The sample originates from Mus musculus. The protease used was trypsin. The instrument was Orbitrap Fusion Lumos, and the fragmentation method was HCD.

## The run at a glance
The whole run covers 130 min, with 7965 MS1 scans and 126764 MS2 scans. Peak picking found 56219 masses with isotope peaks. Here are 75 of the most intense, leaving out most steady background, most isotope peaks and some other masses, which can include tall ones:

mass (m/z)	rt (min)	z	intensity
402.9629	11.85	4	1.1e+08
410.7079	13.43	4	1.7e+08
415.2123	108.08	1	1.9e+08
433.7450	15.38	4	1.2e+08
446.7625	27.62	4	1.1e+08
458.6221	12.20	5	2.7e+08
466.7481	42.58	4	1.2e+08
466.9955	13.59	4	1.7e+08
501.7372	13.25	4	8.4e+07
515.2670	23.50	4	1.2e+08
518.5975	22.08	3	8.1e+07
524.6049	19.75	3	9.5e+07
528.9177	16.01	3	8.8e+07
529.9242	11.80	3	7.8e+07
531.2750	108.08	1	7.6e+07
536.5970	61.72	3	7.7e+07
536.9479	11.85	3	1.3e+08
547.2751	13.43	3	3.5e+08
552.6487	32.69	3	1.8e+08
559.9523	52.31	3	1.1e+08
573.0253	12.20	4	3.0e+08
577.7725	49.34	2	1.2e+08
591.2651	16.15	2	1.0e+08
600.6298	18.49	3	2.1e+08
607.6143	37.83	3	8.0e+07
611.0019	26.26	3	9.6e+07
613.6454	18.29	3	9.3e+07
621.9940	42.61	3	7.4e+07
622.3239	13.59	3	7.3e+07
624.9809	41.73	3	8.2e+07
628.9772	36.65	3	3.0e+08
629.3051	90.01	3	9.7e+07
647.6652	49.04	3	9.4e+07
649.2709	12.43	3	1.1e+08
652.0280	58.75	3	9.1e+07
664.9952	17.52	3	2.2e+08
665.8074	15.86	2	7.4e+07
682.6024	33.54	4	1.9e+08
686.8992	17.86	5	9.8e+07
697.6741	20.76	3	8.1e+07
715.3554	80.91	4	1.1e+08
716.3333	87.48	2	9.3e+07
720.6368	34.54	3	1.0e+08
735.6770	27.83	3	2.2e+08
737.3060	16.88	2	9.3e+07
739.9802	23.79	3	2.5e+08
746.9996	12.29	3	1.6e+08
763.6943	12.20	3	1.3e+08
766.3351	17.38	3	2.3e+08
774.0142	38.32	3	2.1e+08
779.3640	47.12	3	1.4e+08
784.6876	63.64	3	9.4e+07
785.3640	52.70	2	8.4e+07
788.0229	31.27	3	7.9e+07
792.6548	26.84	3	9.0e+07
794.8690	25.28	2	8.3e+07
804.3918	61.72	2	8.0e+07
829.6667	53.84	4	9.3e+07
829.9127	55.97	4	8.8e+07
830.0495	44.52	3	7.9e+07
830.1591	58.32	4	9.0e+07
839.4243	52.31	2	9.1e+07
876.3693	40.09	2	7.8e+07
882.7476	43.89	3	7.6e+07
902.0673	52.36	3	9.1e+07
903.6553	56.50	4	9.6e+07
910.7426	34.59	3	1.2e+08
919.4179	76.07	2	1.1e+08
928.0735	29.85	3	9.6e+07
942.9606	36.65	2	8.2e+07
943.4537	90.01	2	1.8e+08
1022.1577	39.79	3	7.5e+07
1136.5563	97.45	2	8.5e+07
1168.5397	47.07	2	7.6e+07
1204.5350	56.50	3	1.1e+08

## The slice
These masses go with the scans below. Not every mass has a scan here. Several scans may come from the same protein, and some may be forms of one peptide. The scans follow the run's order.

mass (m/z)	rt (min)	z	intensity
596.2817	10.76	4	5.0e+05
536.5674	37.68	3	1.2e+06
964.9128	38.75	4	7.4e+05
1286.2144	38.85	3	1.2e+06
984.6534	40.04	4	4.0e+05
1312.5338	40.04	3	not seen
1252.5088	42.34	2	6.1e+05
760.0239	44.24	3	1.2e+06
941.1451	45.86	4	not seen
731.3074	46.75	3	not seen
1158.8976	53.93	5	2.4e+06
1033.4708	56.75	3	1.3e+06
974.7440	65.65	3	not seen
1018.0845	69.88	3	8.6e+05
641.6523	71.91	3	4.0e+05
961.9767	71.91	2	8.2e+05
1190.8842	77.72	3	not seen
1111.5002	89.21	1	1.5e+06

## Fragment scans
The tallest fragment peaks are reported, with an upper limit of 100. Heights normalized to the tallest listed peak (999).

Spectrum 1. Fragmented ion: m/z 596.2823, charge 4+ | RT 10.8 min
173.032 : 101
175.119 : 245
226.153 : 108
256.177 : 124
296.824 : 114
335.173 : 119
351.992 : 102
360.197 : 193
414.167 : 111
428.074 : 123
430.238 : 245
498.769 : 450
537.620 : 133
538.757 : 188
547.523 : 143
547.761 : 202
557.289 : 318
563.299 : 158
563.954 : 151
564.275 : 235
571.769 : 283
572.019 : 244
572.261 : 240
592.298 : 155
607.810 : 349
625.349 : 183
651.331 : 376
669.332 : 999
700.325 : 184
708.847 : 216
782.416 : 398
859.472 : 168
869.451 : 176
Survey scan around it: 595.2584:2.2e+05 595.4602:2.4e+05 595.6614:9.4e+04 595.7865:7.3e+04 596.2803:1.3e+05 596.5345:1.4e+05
Peak assignments: 175.119 -> y1, 360.197 -> y3, 625.349 -> y5, 859.472 -> y7, 430.238 -> y7²⁺, 700.325 -> y12²⁺, 256.177 -> b2, 669.332 -> b6, 335.173 -> b6²⁺, 782.416 -> b7, 869.451 -> b8, 557.289 -> y10-H3PO4²⁺, 607.810 -> y11-H3PO4²⁺, 651.331 -> b6-H2O
First choice: VRPNSDLSNSTGQS[Phospho]PHHKGQR
Estimated probability: 95%
Close rivals: -
Source protein: MAP/microtubule affinity-regulating kinase 3 (Mark3, Q03141)

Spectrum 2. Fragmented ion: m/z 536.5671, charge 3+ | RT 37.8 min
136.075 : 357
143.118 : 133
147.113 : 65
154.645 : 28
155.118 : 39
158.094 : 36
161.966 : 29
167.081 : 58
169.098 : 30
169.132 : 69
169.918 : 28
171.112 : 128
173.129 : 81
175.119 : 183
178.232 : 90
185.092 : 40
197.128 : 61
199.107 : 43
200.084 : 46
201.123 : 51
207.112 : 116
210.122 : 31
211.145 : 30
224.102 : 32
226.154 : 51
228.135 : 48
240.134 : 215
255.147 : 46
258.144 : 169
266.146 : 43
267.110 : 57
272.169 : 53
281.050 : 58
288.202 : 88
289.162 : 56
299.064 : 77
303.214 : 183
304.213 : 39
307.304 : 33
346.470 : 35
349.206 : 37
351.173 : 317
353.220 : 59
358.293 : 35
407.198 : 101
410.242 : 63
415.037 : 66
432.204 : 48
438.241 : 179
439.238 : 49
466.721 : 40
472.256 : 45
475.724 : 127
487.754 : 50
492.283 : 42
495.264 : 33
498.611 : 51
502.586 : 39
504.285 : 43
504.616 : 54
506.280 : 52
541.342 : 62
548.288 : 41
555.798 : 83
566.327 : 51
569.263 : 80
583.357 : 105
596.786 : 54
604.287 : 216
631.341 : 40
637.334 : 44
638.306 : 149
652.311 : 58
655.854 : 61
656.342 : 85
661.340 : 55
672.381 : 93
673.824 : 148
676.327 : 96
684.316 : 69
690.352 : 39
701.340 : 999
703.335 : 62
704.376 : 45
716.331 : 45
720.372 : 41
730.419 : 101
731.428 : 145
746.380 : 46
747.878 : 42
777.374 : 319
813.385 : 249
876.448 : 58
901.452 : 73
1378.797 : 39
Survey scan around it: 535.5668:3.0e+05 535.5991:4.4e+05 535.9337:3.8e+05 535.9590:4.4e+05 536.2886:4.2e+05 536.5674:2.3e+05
Peak assignments: 175.119 -> y1, 272.169 -> y2, 432.204 -> y3, 569.263 -> y4, 716.331 -> y5, 813.385 -> y6, 407.198 -> y6²⁺, 475.724 -> y7²⁺, 596.786 -> y9²⁺, 158.094 -> y1-NH3, 255.147 -> y2-NH3, 638.306 -> y10-H3PO4²⁺, 673.824 -> y11-H3PO4²⁺, 207.112 -> a2, 136.075 -> imm Y
First choice: YAT[Phospho]LEHPFHC[Carbamidomethyl]PR
Estimated probability: 99%
Close rivals: -
Source protein: Frizzled-2 (Fzd2, Q9JIP6)
Further peaks fit a co-eluting peptide: KGVAINFVTEEDKR/3 at m/z 535.96, with 303.214 -> y2, 583.357 -> b6, 676.327 -> y5, 777.374 -> y6, 876.448 -> y7

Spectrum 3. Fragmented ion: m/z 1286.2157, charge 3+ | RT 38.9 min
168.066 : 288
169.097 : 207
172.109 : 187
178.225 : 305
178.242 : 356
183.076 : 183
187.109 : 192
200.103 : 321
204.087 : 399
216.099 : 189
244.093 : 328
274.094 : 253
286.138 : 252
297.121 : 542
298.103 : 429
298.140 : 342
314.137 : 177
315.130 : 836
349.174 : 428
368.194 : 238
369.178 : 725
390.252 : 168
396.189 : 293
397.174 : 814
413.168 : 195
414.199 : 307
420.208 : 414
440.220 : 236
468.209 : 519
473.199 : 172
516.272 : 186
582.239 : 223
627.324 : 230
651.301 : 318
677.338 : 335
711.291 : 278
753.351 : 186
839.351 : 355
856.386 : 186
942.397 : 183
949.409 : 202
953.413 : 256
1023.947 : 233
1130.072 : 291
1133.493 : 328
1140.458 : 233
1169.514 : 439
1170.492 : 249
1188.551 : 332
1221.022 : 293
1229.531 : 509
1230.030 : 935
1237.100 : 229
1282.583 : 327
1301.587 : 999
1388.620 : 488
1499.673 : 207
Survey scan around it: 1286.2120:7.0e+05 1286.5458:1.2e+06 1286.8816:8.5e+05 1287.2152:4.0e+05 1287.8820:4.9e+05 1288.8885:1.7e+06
Peak assignments: 349.174 -> y3, 420.208 -> y4, 677.338 -> y6, 200.103 -> b2, 315.130 -> b3, 414.199 -> b4, 856.386 -> b8, 1133.493 -> y10-H3PO4, 1301.587 -> y12-H3PO4, 651.301 -> y12-H3PO4²⁺, 1388.620 -> y13-H3PO4, 1023.947 -> y19-H3PO4²⁺, 1229.531 -> y23-H3PO4²⁺, 183.076 -> b2-NH3, 297.121 -> b3-H2O, 298.103 -> b3-NH3, 396.189 -> b4-H2O, 397.174 -> b4-NH3, 468.209 -> b5-NH3, 711.291 -> b7-NH3, 839.351 -> b8-NH3, 1169.514 -> b11-H2O, 1170.492 -> b11-NH3, 1282.583 -> b12-H2O, 172.109 -> a2, 169.097 -> int. PA, 216.099 -> int. QS, 244.093 -> int. DQ, 286.138 -> int. ADV, 298.140 -> int. PAE, 473.199 -> int. DQQT, 1230.030 -> y23-H3PO4²⁺ 13C
First choice: QADVADQQTTELPAENGETENQSPAS[Phospho]EEEKEAKSD via the M+1 peak
Estimated probability: 90%
Close rivals: -
Source protein: Non-histone chromosomal protein HMG-14 (Hmgn1, P18608)

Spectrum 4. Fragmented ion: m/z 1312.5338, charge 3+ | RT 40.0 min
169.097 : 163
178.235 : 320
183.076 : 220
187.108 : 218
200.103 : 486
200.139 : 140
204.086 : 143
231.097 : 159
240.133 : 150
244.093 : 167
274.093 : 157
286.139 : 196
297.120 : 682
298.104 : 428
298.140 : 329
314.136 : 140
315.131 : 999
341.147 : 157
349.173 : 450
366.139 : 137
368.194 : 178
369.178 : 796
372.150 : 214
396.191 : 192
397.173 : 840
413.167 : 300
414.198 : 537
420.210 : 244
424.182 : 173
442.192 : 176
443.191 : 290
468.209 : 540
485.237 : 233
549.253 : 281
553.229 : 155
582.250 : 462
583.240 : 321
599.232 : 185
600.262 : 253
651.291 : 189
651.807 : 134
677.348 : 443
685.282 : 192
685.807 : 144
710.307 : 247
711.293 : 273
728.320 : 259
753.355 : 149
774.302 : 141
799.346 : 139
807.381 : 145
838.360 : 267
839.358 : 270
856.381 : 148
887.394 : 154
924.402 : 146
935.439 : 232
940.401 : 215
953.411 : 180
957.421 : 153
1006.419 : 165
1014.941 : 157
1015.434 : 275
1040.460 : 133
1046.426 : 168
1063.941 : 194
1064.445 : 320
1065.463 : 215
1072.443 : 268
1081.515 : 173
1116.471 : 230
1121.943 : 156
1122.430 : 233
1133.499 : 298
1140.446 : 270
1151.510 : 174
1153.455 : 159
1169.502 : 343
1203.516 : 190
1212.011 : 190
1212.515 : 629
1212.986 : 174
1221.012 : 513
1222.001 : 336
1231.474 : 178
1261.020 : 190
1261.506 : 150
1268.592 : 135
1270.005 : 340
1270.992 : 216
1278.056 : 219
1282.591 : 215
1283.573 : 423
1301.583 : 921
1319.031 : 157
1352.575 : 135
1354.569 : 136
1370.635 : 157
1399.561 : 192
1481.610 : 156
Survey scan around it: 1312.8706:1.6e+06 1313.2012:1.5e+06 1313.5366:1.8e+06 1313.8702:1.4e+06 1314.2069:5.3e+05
Peak assignments: 349.173 -> y3, 420.210 -> y4, 549.253 -> y5, 677.348 -> y6, 935.439 -> y8, 1231.474 -> y10, 1399.561 -> y12, 200.103 -> b2, 315.131 -> b3, 414.198 -> b4, 485.237 -> b5, 600.262 -> b6, 728.320 -> b7, 856.381 -> b8, 957.421 -> b9, 1133.499 -> y10-H3PO4, 1301.583 -> y12-H3PO4, 651.291 -> y12-H3PO4²⁺, 183.076 -> b2-NH3, 297.120 -> b3-H2O, 298.104 -> b3-NH3, 396.191 -> b4-H2O, 397.173 -> b4-NH3, 468.209 -> b5-NH3, 582.250 -> b6-H2O, 583.240 -> b6-NH3, 710.307 -> b7-H2O, 711.293 -> b7-NH3, 838.360 -> b8-H2O, 839.358 -> b8-NH3, 940.401 -> b9-NH3, 1040.460 -> b10-H2O, 1169.502 -> b11-H2O, 1282.591 -> b12-H2O, 1283.573 -> b12-NH3, 169.097 -> int. PA, 200.139 -> int. AK, 231.097 -> int. TE, 244.093 -> int. DQ, 286.139 -> int. ADV, 298.140 -> int. PAE, 372.150 -> int. DQQ, 443.191 -> int. ADQQ
First choice: QADVADQQTTELPAENGETENQS[Phospho]PAS[Phospho]EEEKEAKSD
Estimated probability: 85%
Close rivals: none of these, probability 15%
Source protein: Non-histone chromosomal protein HMG-14 (Hmgn1, P18608)

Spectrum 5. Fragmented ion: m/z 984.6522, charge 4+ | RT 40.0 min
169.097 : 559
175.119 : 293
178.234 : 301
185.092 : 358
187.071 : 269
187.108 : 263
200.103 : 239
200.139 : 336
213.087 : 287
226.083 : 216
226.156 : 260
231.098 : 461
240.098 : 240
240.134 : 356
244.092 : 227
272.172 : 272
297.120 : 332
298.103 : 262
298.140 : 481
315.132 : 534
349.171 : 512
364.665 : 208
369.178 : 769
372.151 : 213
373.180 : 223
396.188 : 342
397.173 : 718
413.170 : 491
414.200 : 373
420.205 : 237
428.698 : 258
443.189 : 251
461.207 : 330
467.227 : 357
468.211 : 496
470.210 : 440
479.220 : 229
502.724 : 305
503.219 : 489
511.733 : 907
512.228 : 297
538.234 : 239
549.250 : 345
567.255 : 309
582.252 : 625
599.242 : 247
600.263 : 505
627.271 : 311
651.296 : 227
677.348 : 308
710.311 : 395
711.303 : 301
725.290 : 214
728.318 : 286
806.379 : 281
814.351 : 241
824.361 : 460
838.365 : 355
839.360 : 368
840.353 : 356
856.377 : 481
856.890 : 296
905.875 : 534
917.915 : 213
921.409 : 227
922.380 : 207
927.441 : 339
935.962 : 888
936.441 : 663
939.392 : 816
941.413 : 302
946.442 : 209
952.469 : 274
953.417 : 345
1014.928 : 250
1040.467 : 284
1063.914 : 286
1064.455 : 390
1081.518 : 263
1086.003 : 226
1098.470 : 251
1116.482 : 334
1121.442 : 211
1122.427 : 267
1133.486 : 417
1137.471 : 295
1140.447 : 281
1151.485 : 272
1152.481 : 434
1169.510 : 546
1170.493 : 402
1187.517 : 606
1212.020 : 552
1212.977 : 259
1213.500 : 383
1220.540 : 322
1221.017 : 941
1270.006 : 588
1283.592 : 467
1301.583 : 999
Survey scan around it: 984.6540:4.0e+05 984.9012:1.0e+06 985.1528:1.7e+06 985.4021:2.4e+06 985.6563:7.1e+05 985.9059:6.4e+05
Same neutral mass as scan 4, in a different charge state and at about the same time. Shared peaks include that scan's b4, b6, b7, b8, y3, y4, y5 and y6.
Peak assignments: 349.171 -> y3, 420.205 -> y4, 549.250 -> y5, 677.348 -> y6, 806.379 -> y7, 468.211 -> y8²⁺, 1064.455 -> y9, 200.103 -> b2, 315.132 -> b3, 414.200 -> b4, 600.263 -> b6, 728.318 -> b7, 856.377 -> b8, 1187.517 -> b11, 1133.486 -> y10-H3PO4, 567.255 -> y10-H3PO4²⁺, 1301.583 -> y12-H3PO4, 651.296 -> y12-H3PO4²⁺, 1063.914 -> y19-H3PO4²⁺, 297.120 -> b3-H2O, 298.103 -> b3-NH3, 396.188 -> b4-H2O, 397.173 -> b4-NH3, 467.227 -> b5-H2O, 582.252 -> b6-H2O, 710.311 -> b7-H2O, 711.303 -> b7-NH3, 838.365 -> b8-H2O, 839.360 -> b8-NH3, 1040.467 -> b10-H2O, 1169.510 -> b11-H2O, 1170.493 -> b11-NH3, 1283.592 -> b12-NH3, 298.140 -> int. PAE, 372.151 -> int. DQQ, 443.189 -> int. ADQQ
First choice: QADVADQQTTELPAENGETENQS[Phospho]PAS[Phospho]EEEKEAKSD
Estimated probability: 85%
Close rivals: QADVADQQTTELPAENGET[Phospho]ENQSPAS[Phospho]EEEKEAKSD, probability 15%
Localization is not certain.
Source protein: Non-histone chromosomal protein HMG-14 (Hmgn1, P18608)

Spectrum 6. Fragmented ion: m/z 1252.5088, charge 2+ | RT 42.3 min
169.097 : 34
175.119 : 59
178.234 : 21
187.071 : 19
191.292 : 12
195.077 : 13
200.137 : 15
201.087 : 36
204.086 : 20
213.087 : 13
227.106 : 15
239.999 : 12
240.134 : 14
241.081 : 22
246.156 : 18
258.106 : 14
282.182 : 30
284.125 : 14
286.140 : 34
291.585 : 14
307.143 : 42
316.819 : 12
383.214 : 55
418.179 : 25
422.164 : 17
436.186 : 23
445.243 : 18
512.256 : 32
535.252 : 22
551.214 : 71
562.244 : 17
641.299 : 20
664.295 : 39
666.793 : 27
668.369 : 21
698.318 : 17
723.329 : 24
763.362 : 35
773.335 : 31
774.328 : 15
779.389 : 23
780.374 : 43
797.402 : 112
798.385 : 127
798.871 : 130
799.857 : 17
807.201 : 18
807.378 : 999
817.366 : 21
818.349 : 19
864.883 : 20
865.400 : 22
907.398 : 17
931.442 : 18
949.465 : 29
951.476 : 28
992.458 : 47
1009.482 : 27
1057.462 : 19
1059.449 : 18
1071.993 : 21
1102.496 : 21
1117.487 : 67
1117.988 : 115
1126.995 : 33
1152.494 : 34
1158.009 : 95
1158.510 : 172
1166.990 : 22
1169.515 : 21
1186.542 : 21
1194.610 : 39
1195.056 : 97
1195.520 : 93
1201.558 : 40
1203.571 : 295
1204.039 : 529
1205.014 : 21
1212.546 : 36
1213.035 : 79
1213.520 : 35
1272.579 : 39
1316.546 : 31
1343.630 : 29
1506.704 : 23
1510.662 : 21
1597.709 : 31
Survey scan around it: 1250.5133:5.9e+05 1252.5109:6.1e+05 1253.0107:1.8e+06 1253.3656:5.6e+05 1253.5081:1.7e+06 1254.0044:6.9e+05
Peak assignments: 175.119 -> y1, 246.156 -> y2, 383.214 -> y3, 512.256 -> y4, 797.402 -> y6, 1009.482 -> y8, 1169.515 -> y9, 666.793 -> y10²⁺, 723.329 -> y11²⁺, 807.378 -> y13²⁺, 864.883 -> y14²⁺, 286.140 -> b3, 779.389 -> y6-H2O, 780.374 -> y6-NH3, 992.458 -> y8-NH3, 1152.494 -> y9-NH3, 798.871 -> y13-NH3²⁺, 1117.487 -> y18-H3PO4²⁺, 282.182 -> int. PAL, 284.125 -> int. DPA, 445.243 -> int. PALY, 1117.988 -> y18-H3PO4²⁺ 13C
First choice: GDIYC[Carbamidomethyl]S[Phospho]DPALYC[Carbamidomethyl]PDEREHAR
Estimated probability: 95%
Close rivals: -
Source protein: Brain-enriched guanylate kinase-associated protein (Begain, Q68EF6)

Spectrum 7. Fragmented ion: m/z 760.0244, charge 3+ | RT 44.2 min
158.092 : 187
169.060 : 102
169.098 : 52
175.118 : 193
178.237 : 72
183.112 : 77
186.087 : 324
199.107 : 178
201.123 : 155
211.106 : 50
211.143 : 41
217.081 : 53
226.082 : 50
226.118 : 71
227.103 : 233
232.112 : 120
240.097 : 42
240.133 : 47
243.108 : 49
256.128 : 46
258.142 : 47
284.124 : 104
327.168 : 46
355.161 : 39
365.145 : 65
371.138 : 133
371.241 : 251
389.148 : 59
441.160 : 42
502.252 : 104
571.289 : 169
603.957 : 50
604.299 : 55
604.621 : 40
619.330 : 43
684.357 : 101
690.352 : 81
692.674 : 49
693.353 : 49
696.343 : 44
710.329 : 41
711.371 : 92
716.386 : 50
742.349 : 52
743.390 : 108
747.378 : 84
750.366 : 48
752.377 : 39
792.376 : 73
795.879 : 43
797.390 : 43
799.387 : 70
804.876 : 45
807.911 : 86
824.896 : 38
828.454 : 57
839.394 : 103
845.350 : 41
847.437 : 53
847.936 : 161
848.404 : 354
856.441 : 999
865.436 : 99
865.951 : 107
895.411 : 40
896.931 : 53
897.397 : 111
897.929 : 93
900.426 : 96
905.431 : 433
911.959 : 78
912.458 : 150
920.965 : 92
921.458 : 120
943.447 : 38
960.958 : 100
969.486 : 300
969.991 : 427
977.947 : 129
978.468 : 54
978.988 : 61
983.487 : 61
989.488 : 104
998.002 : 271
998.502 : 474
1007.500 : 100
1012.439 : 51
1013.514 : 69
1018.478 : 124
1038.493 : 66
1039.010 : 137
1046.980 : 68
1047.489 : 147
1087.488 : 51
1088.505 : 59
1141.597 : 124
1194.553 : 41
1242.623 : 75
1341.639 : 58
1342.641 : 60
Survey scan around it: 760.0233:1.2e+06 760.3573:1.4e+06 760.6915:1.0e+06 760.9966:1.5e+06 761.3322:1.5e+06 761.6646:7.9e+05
Peak assignments: 175.118 -> y1, 371.241 -> y3, 845.350 -> y7, 792.376 -> y14²⁺, 905.431 -> y16²⁺, 1018.478 -> y18²⁺, 1046.980 -> y19²⁺, 186.087 -> b2, 243.108 -> b3, 690.352 -> y6-H3PO4, 747.378 -> y7-H3PO4, 1141.597 -> y11-H3PO4, 743.390 -> y14-H3PO4²⁺, 807.911 -> y15-H3PO4²⁺, 848.404 -> y15-NH3²⁺, 856.441 -> y16-H3PO4²⁺, 896.931 -> y16-NH3²⁺, 920.965 -> y17-H3PO4²⁺, 960.958 -> y17-H2O²⁺, 969.486 -> y18-H3PO4²⁺, 998.002 -> y19-H3PO4²⁺, 1038.493 -> y19-NH3²⁺, 169.060 -> b2-NH3, 226.082 -> b3-NH3, 158.092 -> a2, 199.107 -> int. PE-CO, 211.143 -> int. PL, 226.118 -> int. AGP, 227.103 -> int. PE, 240.133 -> int. LGS-H2O, 258.142 -> int. LGS, 284.124 -> int. GPE, 355.161 -> int. AGPE, 969.991 -> y18-H3PO4²⁺ 13C, 998.502 -> y19-H3PO4²⁺ 13C, 1047.489 -> y19²⁺ 13C
First choice: NAGPEPETSRPSPLGSYS[Phospho]PVR
Estimated probability: 80%
Close rivals: NAGPEPETSRPSPLGS[Phospho]YSPVR, probability 15%
Localization is not certain.
Source protein: AP-4 complex accessory subunit RUSC2 (Rusc2, Q80U22)

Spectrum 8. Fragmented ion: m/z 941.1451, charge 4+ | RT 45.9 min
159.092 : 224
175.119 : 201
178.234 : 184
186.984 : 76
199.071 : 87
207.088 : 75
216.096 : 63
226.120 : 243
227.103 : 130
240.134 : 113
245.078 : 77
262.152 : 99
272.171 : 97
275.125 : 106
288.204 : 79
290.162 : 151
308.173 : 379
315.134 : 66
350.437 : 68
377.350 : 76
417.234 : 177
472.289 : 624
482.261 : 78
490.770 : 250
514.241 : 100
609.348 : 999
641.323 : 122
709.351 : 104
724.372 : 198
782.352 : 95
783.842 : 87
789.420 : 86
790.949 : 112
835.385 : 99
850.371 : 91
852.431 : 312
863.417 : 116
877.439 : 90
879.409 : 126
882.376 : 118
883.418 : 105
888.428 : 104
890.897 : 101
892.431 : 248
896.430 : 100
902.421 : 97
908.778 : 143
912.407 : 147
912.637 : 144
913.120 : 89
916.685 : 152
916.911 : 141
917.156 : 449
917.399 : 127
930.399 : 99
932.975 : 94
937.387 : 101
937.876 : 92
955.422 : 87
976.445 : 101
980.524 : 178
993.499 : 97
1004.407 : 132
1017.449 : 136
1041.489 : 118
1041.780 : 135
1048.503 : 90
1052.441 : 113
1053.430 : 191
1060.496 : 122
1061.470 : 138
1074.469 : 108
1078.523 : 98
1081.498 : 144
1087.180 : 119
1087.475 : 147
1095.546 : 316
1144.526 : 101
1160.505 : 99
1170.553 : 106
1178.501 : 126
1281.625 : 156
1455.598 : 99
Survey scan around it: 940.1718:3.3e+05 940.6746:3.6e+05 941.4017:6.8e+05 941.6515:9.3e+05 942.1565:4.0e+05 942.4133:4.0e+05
Peak assignments: 175.119 -> y1, 262.152 -> y2, 472.289 -> y4, 609.348 -> y5, 724.372 -> y6, 852.431 -> y7, 980.524 -> y8, 490.770 -> y8²⁺, 1095.546 -> y9, 1281.625 -> y10, 641.323 -> y10²⁺, 308.173 -> b3, 835.385 -> b8, 1455.598 -> b24²⁺, 482.261 -> y8-NH3²⁺, 1078.523 -> y9-NH3, 290.162 -> b3-H2O, 1053.430 -> b19-H3PO4²⁺, 159.092 -> imm W
First choice: IGHHSTSDDS[Phospho]SAYRS[Phospho]VDEVNYWDKQDHPISR
Estimated probability: 10%
Close rivals: IGHHSTSDDS[Phospho]S[Phospho]AYRSVDEVNYWDKQDHPISR, probability 10%; IGHHSTSDDSS[Phospho]AYRS[Phospho]VDEVNYWDKQDHPISR, probability 10%; IGHHSTS[Phospho]DDS[Phospho]SAYRSVDEVNYWDKQDHPISR, probability 5%; none of these, probability 65%
Localization is not certain.
Source protein: 2-oxoisovalerate dehydrogenase subunit alpha, mitochondrial (Bckdha, P50136), if the peptide is right

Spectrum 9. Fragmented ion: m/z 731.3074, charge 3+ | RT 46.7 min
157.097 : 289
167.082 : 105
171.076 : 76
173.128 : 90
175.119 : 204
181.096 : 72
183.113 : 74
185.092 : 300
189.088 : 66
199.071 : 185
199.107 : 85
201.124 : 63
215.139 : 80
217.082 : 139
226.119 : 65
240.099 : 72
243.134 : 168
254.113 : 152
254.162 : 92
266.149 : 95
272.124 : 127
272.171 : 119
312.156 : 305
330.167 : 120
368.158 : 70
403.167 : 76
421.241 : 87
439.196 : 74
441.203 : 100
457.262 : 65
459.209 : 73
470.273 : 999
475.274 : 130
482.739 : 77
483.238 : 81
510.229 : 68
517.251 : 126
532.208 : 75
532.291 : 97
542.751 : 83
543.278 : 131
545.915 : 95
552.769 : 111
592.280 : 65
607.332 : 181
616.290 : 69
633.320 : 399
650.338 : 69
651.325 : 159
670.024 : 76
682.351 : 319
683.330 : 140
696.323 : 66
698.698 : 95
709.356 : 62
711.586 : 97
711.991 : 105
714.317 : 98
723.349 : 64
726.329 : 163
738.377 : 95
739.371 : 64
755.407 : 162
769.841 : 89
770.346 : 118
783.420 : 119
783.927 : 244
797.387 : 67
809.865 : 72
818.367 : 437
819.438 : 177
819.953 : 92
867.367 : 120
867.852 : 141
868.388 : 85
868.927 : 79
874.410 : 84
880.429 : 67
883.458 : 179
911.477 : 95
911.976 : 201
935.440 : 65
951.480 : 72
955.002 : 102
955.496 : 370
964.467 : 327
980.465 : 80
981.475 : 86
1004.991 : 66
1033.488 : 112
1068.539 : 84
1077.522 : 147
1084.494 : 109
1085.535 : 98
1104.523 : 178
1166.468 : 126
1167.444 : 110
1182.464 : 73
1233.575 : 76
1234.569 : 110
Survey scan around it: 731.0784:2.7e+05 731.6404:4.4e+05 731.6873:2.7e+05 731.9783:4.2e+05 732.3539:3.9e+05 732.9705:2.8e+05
Peak assignments: 175.119 -> y1, 470.273 -> y4, 607.332 -> y5, 738.377 -> y6, 964.467 -> y8, 482.739 -> y8²⁺, 867.367 -> y15²⁺, 217.082 -> b2, 330.167 -> b3, 459.209 -> b4, 1033.488 -> y9-H3PO4, 517.251 -> y9-H3PO4²⁺, 1104.523 -> y10-H3PO4, 552.769 -> y10-H3PO4²⁺, 1233.575 -> y11-H3PO4, 726.329 -> y13-H3PO4²⁺, 769.841 -> y14-H3PO4²⁺, 818.367 -> y15-H3PO4²⁺, 199.071 -> b2-H2O, 312.156 -> b3-H2O, 441.203 -> b4-H2O, 189.088 -> a2, 254.113 -> int. PSS-H2O, 272.124 -> int. PSS, 403.167 -> int. PSSM, 532.208 -> int. PSSME, 483.238 -> y8²⁺ 13C, 770.346 -> y14-H3PO4²⁺ 13C, 1234.569 -> y11-H3PO4 13C
First choice: ESLEPSSMEAS[Phospho]PEMHPPTR
Estimated probability: 99%
Close rivals: -
Source protein: Brain-enriched guanylate kinase-associated protein (Begain, Q68EF6)

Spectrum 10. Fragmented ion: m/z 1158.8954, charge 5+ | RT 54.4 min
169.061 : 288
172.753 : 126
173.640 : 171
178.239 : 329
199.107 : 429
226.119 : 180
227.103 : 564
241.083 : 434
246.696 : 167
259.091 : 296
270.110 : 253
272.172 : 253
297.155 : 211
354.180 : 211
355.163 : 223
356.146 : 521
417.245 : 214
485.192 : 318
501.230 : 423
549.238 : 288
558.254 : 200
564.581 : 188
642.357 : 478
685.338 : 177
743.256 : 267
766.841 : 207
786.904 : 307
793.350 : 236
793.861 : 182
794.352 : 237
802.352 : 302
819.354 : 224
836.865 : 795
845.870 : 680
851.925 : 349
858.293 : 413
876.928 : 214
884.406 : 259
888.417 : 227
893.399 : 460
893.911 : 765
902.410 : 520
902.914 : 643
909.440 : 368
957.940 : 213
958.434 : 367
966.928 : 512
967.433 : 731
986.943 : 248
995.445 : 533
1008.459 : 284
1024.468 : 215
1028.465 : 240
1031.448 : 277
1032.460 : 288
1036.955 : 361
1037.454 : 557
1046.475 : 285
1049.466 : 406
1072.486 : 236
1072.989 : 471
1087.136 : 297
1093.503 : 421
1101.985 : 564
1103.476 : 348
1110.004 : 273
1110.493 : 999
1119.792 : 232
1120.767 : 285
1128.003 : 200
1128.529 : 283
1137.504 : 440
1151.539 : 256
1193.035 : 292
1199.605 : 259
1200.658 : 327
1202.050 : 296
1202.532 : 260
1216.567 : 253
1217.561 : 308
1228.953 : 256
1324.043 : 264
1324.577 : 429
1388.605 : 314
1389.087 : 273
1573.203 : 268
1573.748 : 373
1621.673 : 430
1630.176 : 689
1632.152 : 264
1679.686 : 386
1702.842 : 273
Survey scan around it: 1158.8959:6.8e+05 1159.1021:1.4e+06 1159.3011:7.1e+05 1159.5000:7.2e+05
Peak assignments: none made
First choice: no confident match

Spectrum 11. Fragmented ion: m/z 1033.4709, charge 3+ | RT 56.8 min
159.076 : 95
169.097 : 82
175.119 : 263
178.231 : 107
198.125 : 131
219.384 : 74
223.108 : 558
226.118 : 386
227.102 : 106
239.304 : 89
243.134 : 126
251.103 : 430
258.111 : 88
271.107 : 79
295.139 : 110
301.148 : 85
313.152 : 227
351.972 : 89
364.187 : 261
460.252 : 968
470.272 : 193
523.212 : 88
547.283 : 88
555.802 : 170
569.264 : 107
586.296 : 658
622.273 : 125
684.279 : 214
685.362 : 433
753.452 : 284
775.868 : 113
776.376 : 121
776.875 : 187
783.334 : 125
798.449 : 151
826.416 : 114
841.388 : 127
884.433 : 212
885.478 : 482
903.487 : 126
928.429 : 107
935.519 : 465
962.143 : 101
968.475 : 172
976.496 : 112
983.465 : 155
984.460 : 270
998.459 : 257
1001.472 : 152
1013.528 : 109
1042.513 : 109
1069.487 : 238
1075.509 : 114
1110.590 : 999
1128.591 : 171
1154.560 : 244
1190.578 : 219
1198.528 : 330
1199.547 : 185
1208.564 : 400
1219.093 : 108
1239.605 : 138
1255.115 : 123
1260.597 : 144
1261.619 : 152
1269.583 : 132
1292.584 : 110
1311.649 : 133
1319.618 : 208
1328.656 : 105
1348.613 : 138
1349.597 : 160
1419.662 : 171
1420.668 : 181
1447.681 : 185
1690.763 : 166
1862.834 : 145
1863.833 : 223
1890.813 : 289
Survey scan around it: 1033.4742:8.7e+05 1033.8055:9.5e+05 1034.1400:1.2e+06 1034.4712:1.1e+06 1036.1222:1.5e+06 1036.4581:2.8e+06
Peak assignments: 175.119 -> y1, 460.252 -> y4, 684.279 -> y6, 783.334 -> y7, 983.465 -> y9, 1208.564 -> y11, 251.103 -> b2, 364.187 -> b3, 622.273 -> b5, 1075.509 -> b9, 1348.613 -> b12, 1447.681 -> b13, 1690.763 -> b15, 1890.813 -> b17, 586.296 -> y6-H3PO4, 685.362 -> y7-H3PO4, 798.449 -> y8-H3PO4, 885.478 -> y9-H3PO4, 1013.528 -> y10-H3PO4, 1110.590 -> y11-H3PO4, 1190.578 -> y11-H2O, 555.802 -> y11-H3PO4²⁺, 1319.618 -> y12-H2O, 1154.560 -> y22-H3PO4²⁺, 1199.547 -> b22-NH3²⁺, 223.108 -> a2, 1862.834 -> a17, 169.097 -> int. AP, 198.125 -> int. PQ-CO, 226.118 -> int. PQ, 227.102 -> int. PE, 243.134 -> int. LE, 295.139 -> int. PQS-H2O, 313.152 -> int. PQS, 1863.833 -> a17 13C
First choice: SYLEEAPERSEGVQDAEPQSLVGS[Phospho]PSTR
Estimated probability: 99%
Close rivals: -
Source protein: Rho guanine nucleotide exchange factor 12 (Arhgef12, Q8R4H2)

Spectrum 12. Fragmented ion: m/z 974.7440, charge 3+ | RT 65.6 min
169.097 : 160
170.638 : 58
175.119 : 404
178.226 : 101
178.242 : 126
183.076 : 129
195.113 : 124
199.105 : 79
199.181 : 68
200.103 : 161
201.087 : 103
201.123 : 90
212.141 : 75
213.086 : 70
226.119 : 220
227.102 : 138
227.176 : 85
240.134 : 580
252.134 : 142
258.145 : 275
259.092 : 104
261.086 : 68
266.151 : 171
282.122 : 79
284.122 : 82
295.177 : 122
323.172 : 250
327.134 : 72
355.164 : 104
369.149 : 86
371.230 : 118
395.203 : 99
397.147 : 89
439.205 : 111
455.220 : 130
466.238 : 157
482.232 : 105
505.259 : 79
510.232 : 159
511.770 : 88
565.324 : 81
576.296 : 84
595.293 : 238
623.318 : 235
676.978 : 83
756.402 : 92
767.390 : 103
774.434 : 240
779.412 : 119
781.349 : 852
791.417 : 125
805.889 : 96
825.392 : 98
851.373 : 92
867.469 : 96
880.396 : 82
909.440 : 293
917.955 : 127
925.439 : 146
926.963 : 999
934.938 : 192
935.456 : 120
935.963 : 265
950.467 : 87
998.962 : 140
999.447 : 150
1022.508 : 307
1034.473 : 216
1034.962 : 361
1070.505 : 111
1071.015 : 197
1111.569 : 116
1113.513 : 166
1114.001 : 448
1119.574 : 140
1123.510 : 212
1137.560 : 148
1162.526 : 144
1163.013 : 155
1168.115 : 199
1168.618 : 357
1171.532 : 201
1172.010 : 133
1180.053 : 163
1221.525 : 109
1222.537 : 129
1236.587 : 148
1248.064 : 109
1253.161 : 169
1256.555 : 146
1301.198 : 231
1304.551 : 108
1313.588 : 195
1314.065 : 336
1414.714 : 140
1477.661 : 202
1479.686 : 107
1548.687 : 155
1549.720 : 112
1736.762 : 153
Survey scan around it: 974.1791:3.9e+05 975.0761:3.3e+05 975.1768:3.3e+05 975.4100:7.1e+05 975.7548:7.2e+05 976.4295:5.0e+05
Peak assignments: 175.119 -> y1, 565.324 -> y4, 791.417 -> y6, 505.259 -> y8²⁺, 576.296 -> y10²⁺, 998.962 -> y17²⁺, 1034.473 -> y18²⁺, 1113.513 -> y20²⁺, 1221.525 -> y22²⁺, 200.103 -> b2, 925.439 -> y16-H2O²⁺, 183.076 -> b2-NH3
First choice: AQNS[Phospho]TDSAAEEEEEAEAAAFPEAYRR
Estimated probability: 75%
Close rivals: AQNST[Phospho]DSAAEEEEEAEAAAFPEAYRR, probability 10%
Localization is not certain.
Source protein: Brain-enriched guanylate kinase-associated protein (Begain, Q68EF6)

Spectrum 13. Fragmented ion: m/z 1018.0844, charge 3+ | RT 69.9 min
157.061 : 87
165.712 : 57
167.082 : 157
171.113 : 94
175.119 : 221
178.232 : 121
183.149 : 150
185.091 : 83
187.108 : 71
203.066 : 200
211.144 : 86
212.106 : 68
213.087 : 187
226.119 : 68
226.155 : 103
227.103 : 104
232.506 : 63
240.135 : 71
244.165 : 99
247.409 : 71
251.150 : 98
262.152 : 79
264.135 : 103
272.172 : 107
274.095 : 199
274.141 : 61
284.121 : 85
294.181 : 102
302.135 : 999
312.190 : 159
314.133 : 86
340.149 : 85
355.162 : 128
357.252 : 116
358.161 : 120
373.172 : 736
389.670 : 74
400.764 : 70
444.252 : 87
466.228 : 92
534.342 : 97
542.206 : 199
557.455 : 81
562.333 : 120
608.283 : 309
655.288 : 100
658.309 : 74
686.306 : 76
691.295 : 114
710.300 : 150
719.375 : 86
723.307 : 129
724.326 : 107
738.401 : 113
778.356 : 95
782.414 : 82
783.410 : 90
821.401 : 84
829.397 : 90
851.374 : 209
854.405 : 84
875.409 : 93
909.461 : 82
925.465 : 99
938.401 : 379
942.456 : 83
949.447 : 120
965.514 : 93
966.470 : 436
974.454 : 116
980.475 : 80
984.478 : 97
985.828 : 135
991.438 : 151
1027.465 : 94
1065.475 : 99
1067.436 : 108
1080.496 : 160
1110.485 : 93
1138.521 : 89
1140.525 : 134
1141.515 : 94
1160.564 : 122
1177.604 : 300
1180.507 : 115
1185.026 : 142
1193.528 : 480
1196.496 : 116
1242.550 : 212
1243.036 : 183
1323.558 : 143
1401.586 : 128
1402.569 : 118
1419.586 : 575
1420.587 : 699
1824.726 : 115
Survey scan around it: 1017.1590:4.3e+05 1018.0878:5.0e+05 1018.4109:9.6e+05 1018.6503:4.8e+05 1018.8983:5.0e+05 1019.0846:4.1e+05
Peak assignments: 175.119 -> y1, 262.152 -> y2, 608.283 -> y5, 723.307 -> y6, 851.374 -> y8, 938.401 -> y9, 1067.436 -> y10, 1196.496 -> y11, 203.066 -> b2, 302.135 -> b3, 373.172 -> b4, 1419.586 -> y14-H3PO4, 710.300 -> y14-H3PO4²⁺, 355.162 -> b4-H2O, 658.309 -> b12-H2O²⁺, 274.141 -> a3, 1420.587 -> y14-H3PO4 13C
First choice: SDVAVPLT[Phospho]LHGYSDPGS[Phospho]EESGADC[Carbamidomethyl]SVSR
Estimated probability: 40%
Close rivals: SDVAVPLTLHGYS[Phospho]DPGS[Phospho]EESGADC[Carbamidomethyl]SVSR, probability 35%; SDVAVPLTLHGY[Phospho]SDPGS[Phospho]EESGADC[Carbamidomethyl]SVSR, probability 10%
Localization is not certain.
Source protein: MAP6 domain-containing protein 1 (Map6d1, Q14BB9)

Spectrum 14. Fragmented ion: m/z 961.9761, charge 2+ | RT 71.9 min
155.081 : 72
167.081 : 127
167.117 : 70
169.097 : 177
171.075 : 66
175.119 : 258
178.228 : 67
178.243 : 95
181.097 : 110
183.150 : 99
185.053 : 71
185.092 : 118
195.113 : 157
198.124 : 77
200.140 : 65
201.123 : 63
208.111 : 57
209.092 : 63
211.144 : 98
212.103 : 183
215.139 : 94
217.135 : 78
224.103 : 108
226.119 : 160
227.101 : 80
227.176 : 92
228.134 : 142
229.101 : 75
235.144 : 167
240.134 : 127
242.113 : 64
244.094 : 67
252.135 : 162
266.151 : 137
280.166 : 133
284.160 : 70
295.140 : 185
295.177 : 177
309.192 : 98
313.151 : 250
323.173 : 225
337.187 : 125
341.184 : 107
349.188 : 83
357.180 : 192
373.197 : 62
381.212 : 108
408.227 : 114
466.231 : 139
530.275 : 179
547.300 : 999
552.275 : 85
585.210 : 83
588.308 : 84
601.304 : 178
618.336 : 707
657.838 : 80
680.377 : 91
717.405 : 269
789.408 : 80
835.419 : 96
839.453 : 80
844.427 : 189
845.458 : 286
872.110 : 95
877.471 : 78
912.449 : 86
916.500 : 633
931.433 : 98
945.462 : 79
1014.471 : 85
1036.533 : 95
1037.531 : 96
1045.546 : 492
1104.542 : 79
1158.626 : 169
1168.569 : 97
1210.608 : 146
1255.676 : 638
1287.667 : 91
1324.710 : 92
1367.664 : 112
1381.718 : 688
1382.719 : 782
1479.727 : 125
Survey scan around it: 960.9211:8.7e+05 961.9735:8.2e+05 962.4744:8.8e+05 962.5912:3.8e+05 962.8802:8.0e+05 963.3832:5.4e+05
Peak assignments: 175.119 -> y1, 547.300 -> y5, 618.336 -> y6, 717.405 -> y7, 845.458 -> y8, 916.500 -> y9, 1045.546 -> y10, 1158.626 -> y11, 1255.676 -> y12, 530.275 -> y5-NH3, 601.304 -> y6-NH3, 1324.710 -> y13-H3PO4, 1381.718 -> y14-H3PO4, 877.471 -> y18-H3PO4²⁺, 212.103 -> b3-H2O, 313.151 -> b4-H2O, 155.081 -> int. PG, 169.097 -> int. AP, 183.150 -> int. PL-CO, 200.140 -> int. QV-CO, 211.144 -> int. PL, 215.139 -> int. TL, 226.119 -> int. APG, 228.134 -> int. QV, 1382.719 -> y14-H3PO4 13C
First choice: AASTLGS[Phospho]PLEAQVAPGFAR
Estimated probability: 98%
Close rivals: -
Source protein: Brain-enriched guanylate kinase-associated protein (Begain, Q68EF6)

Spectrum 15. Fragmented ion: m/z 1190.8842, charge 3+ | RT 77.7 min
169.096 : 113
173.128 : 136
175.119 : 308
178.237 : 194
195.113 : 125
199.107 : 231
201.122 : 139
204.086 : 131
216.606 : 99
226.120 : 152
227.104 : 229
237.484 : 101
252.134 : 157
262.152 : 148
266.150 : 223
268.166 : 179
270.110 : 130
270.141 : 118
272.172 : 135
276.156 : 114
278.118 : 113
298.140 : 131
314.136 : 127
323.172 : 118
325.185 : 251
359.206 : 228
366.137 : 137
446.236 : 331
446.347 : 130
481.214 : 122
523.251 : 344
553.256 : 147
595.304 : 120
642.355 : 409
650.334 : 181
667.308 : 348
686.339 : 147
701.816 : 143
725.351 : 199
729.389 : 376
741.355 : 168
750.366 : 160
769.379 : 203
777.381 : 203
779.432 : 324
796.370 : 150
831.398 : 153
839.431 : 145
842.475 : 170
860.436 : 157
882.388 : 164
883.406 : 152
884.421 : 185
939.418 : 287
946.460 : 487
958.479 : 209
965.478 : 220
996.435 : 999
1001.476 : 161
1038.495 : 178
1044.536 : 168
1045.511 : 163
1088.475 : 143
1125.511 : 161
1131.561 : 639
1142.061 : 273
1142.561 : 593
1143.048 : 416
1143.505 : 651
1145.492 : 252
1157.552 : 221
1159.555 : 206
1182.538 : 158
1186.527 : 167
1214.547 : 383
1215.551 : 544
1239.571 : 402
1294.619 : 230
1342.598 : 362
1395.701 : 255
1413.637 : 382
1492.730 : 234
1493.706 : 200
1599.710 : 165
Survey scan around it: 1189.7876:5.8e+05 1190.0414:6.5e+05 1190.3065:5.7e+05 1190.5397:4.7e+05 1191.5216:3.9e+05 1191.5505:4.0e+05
Peak assignments: 175.119 -> y1, 262.152 -> y2, 523.251 -> y5, 667.308 -> y7, 882.388 -> y9, 939.418 -> y10, 996.435 -> y11, 1143.505 -> y12, 1214.547 -> y13, 1342.598 -> y14, 1413.637 -> y15, 1599.710 -> y16, 201.122 -> b2, 1125.511 -> y12-H2O, 173.128 -> a2, 266.150 -> int. PPA, 298.140 -> int. APE, 1215.551 -> y13 13C
First choice: SLAPES[Phospho]VQTTPPAPSAQQTWAQAFGGSQGSSSSSR
Estimated probability: 40%
Close rivals: SLAPESVQTT[Phospho]PPAPSAQQTWAQAFGGSQGSSSSSR, probability 20%; S[Phospho]LAPESVQTTPPAPSAQQTWAQAFGGSQGSSSSSR, probability 20%; SLAPESVQT[Phospho]TPPAPSAQQTWAQAFGGSQGSSSSSR, probability 10%
Localization is not certain.
Source protein: MKIAA4127 protein (Bltp3a, Q570Z6)

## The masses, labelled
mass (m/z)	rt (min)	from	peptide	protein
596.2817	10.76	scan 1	VRPNSDLSNSTGQS[Phospho]PHHKGQR	Mark3
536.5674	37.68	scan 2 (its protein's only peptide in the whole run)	YAT[Phospho]LEHPFHC[Carbamidomethyl]PR	Fzd2 (rests on one peptide)
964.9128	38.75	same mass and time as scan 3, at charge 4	QADVADQQTTELPAENGETENQSPAS[Phospho]EEEKEAKSD via the M+1 peak	Hmgn1
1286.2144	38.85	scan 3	QADVADQQTTELPAENGETENQSPAS[Phospho]EEEKEAKSD via the M+1 peak	Hmgn1
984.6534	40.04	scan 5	QADVADQQTTELPAENGETENQS[Phospho]PAS[Phospho]EEEKEAKSD (site uncertain)	Hmgn1
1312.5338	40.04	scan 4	QADVADQQTTELPAENGETENQS[Phospho]PAS[Phospho]EEEKEAKSD	Hmgn1
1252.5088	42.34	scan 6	GDIYC[Carbamidomethyl]S[Phospho]DPALYC[Carbamidomethyl]PDEREHAR	Begain
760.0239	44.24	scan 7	NAGPEPETSRPSPLGSYS[Phospho]PVR (site uncertain)	Rusc2
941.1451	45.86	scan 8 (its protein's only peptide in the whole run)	IGHHSTSDDS[Phospho]SAYRS[Phospho]VDEVNYWDKQDHPISR (only a guess)	Bckdha, if the peptide is right (rests on one peptide)
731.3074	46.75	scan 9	ESLEPSSMEAS[Phospho]PEMHPPTR	Begain
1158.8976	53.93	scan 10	unlabelled	-
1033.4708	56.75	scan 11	SYLEEAPERSEGVQDAEPQSLVGS[Phospho]PSTR	Arhgef12
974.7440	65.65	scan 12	AQNS[Phospho]TDSAAEEEEEAEAAAFPEAYRR (site uncertain)	Begain
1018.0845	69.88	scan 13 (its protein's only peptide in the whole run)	SDVAVPLT[Phospho]LHGYSDPGS[Phospho]EESGADC[Carbamidomethyl]SVSR (site uncertain)	Map6d1 (rests on one peptide)
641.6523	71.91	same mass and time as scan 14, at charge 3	AASTLGS[Phospho]PLEAQVAPGFAR	Begain
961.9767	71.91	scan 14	AASTLGS[Phospho]PLEAQVAPGFAR	Begain
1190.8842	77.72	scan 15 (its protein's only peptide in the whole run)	SLAPES[Phospho]VQTTPPAPSAQQTWAQAFGGSQGSSSSSR (site uncertain)	Bltp3a (rests on one peptide)
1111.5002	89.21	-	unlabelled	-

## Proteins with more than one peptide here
- Scans 6, 9, 12 and 14: 4 peptides of Brain-enriched guanylate kinase-associated protein (Begain, Q68EF6). These scans cover residues 224-243, 259-284, 351-369 and 550-568 of its 600 residues.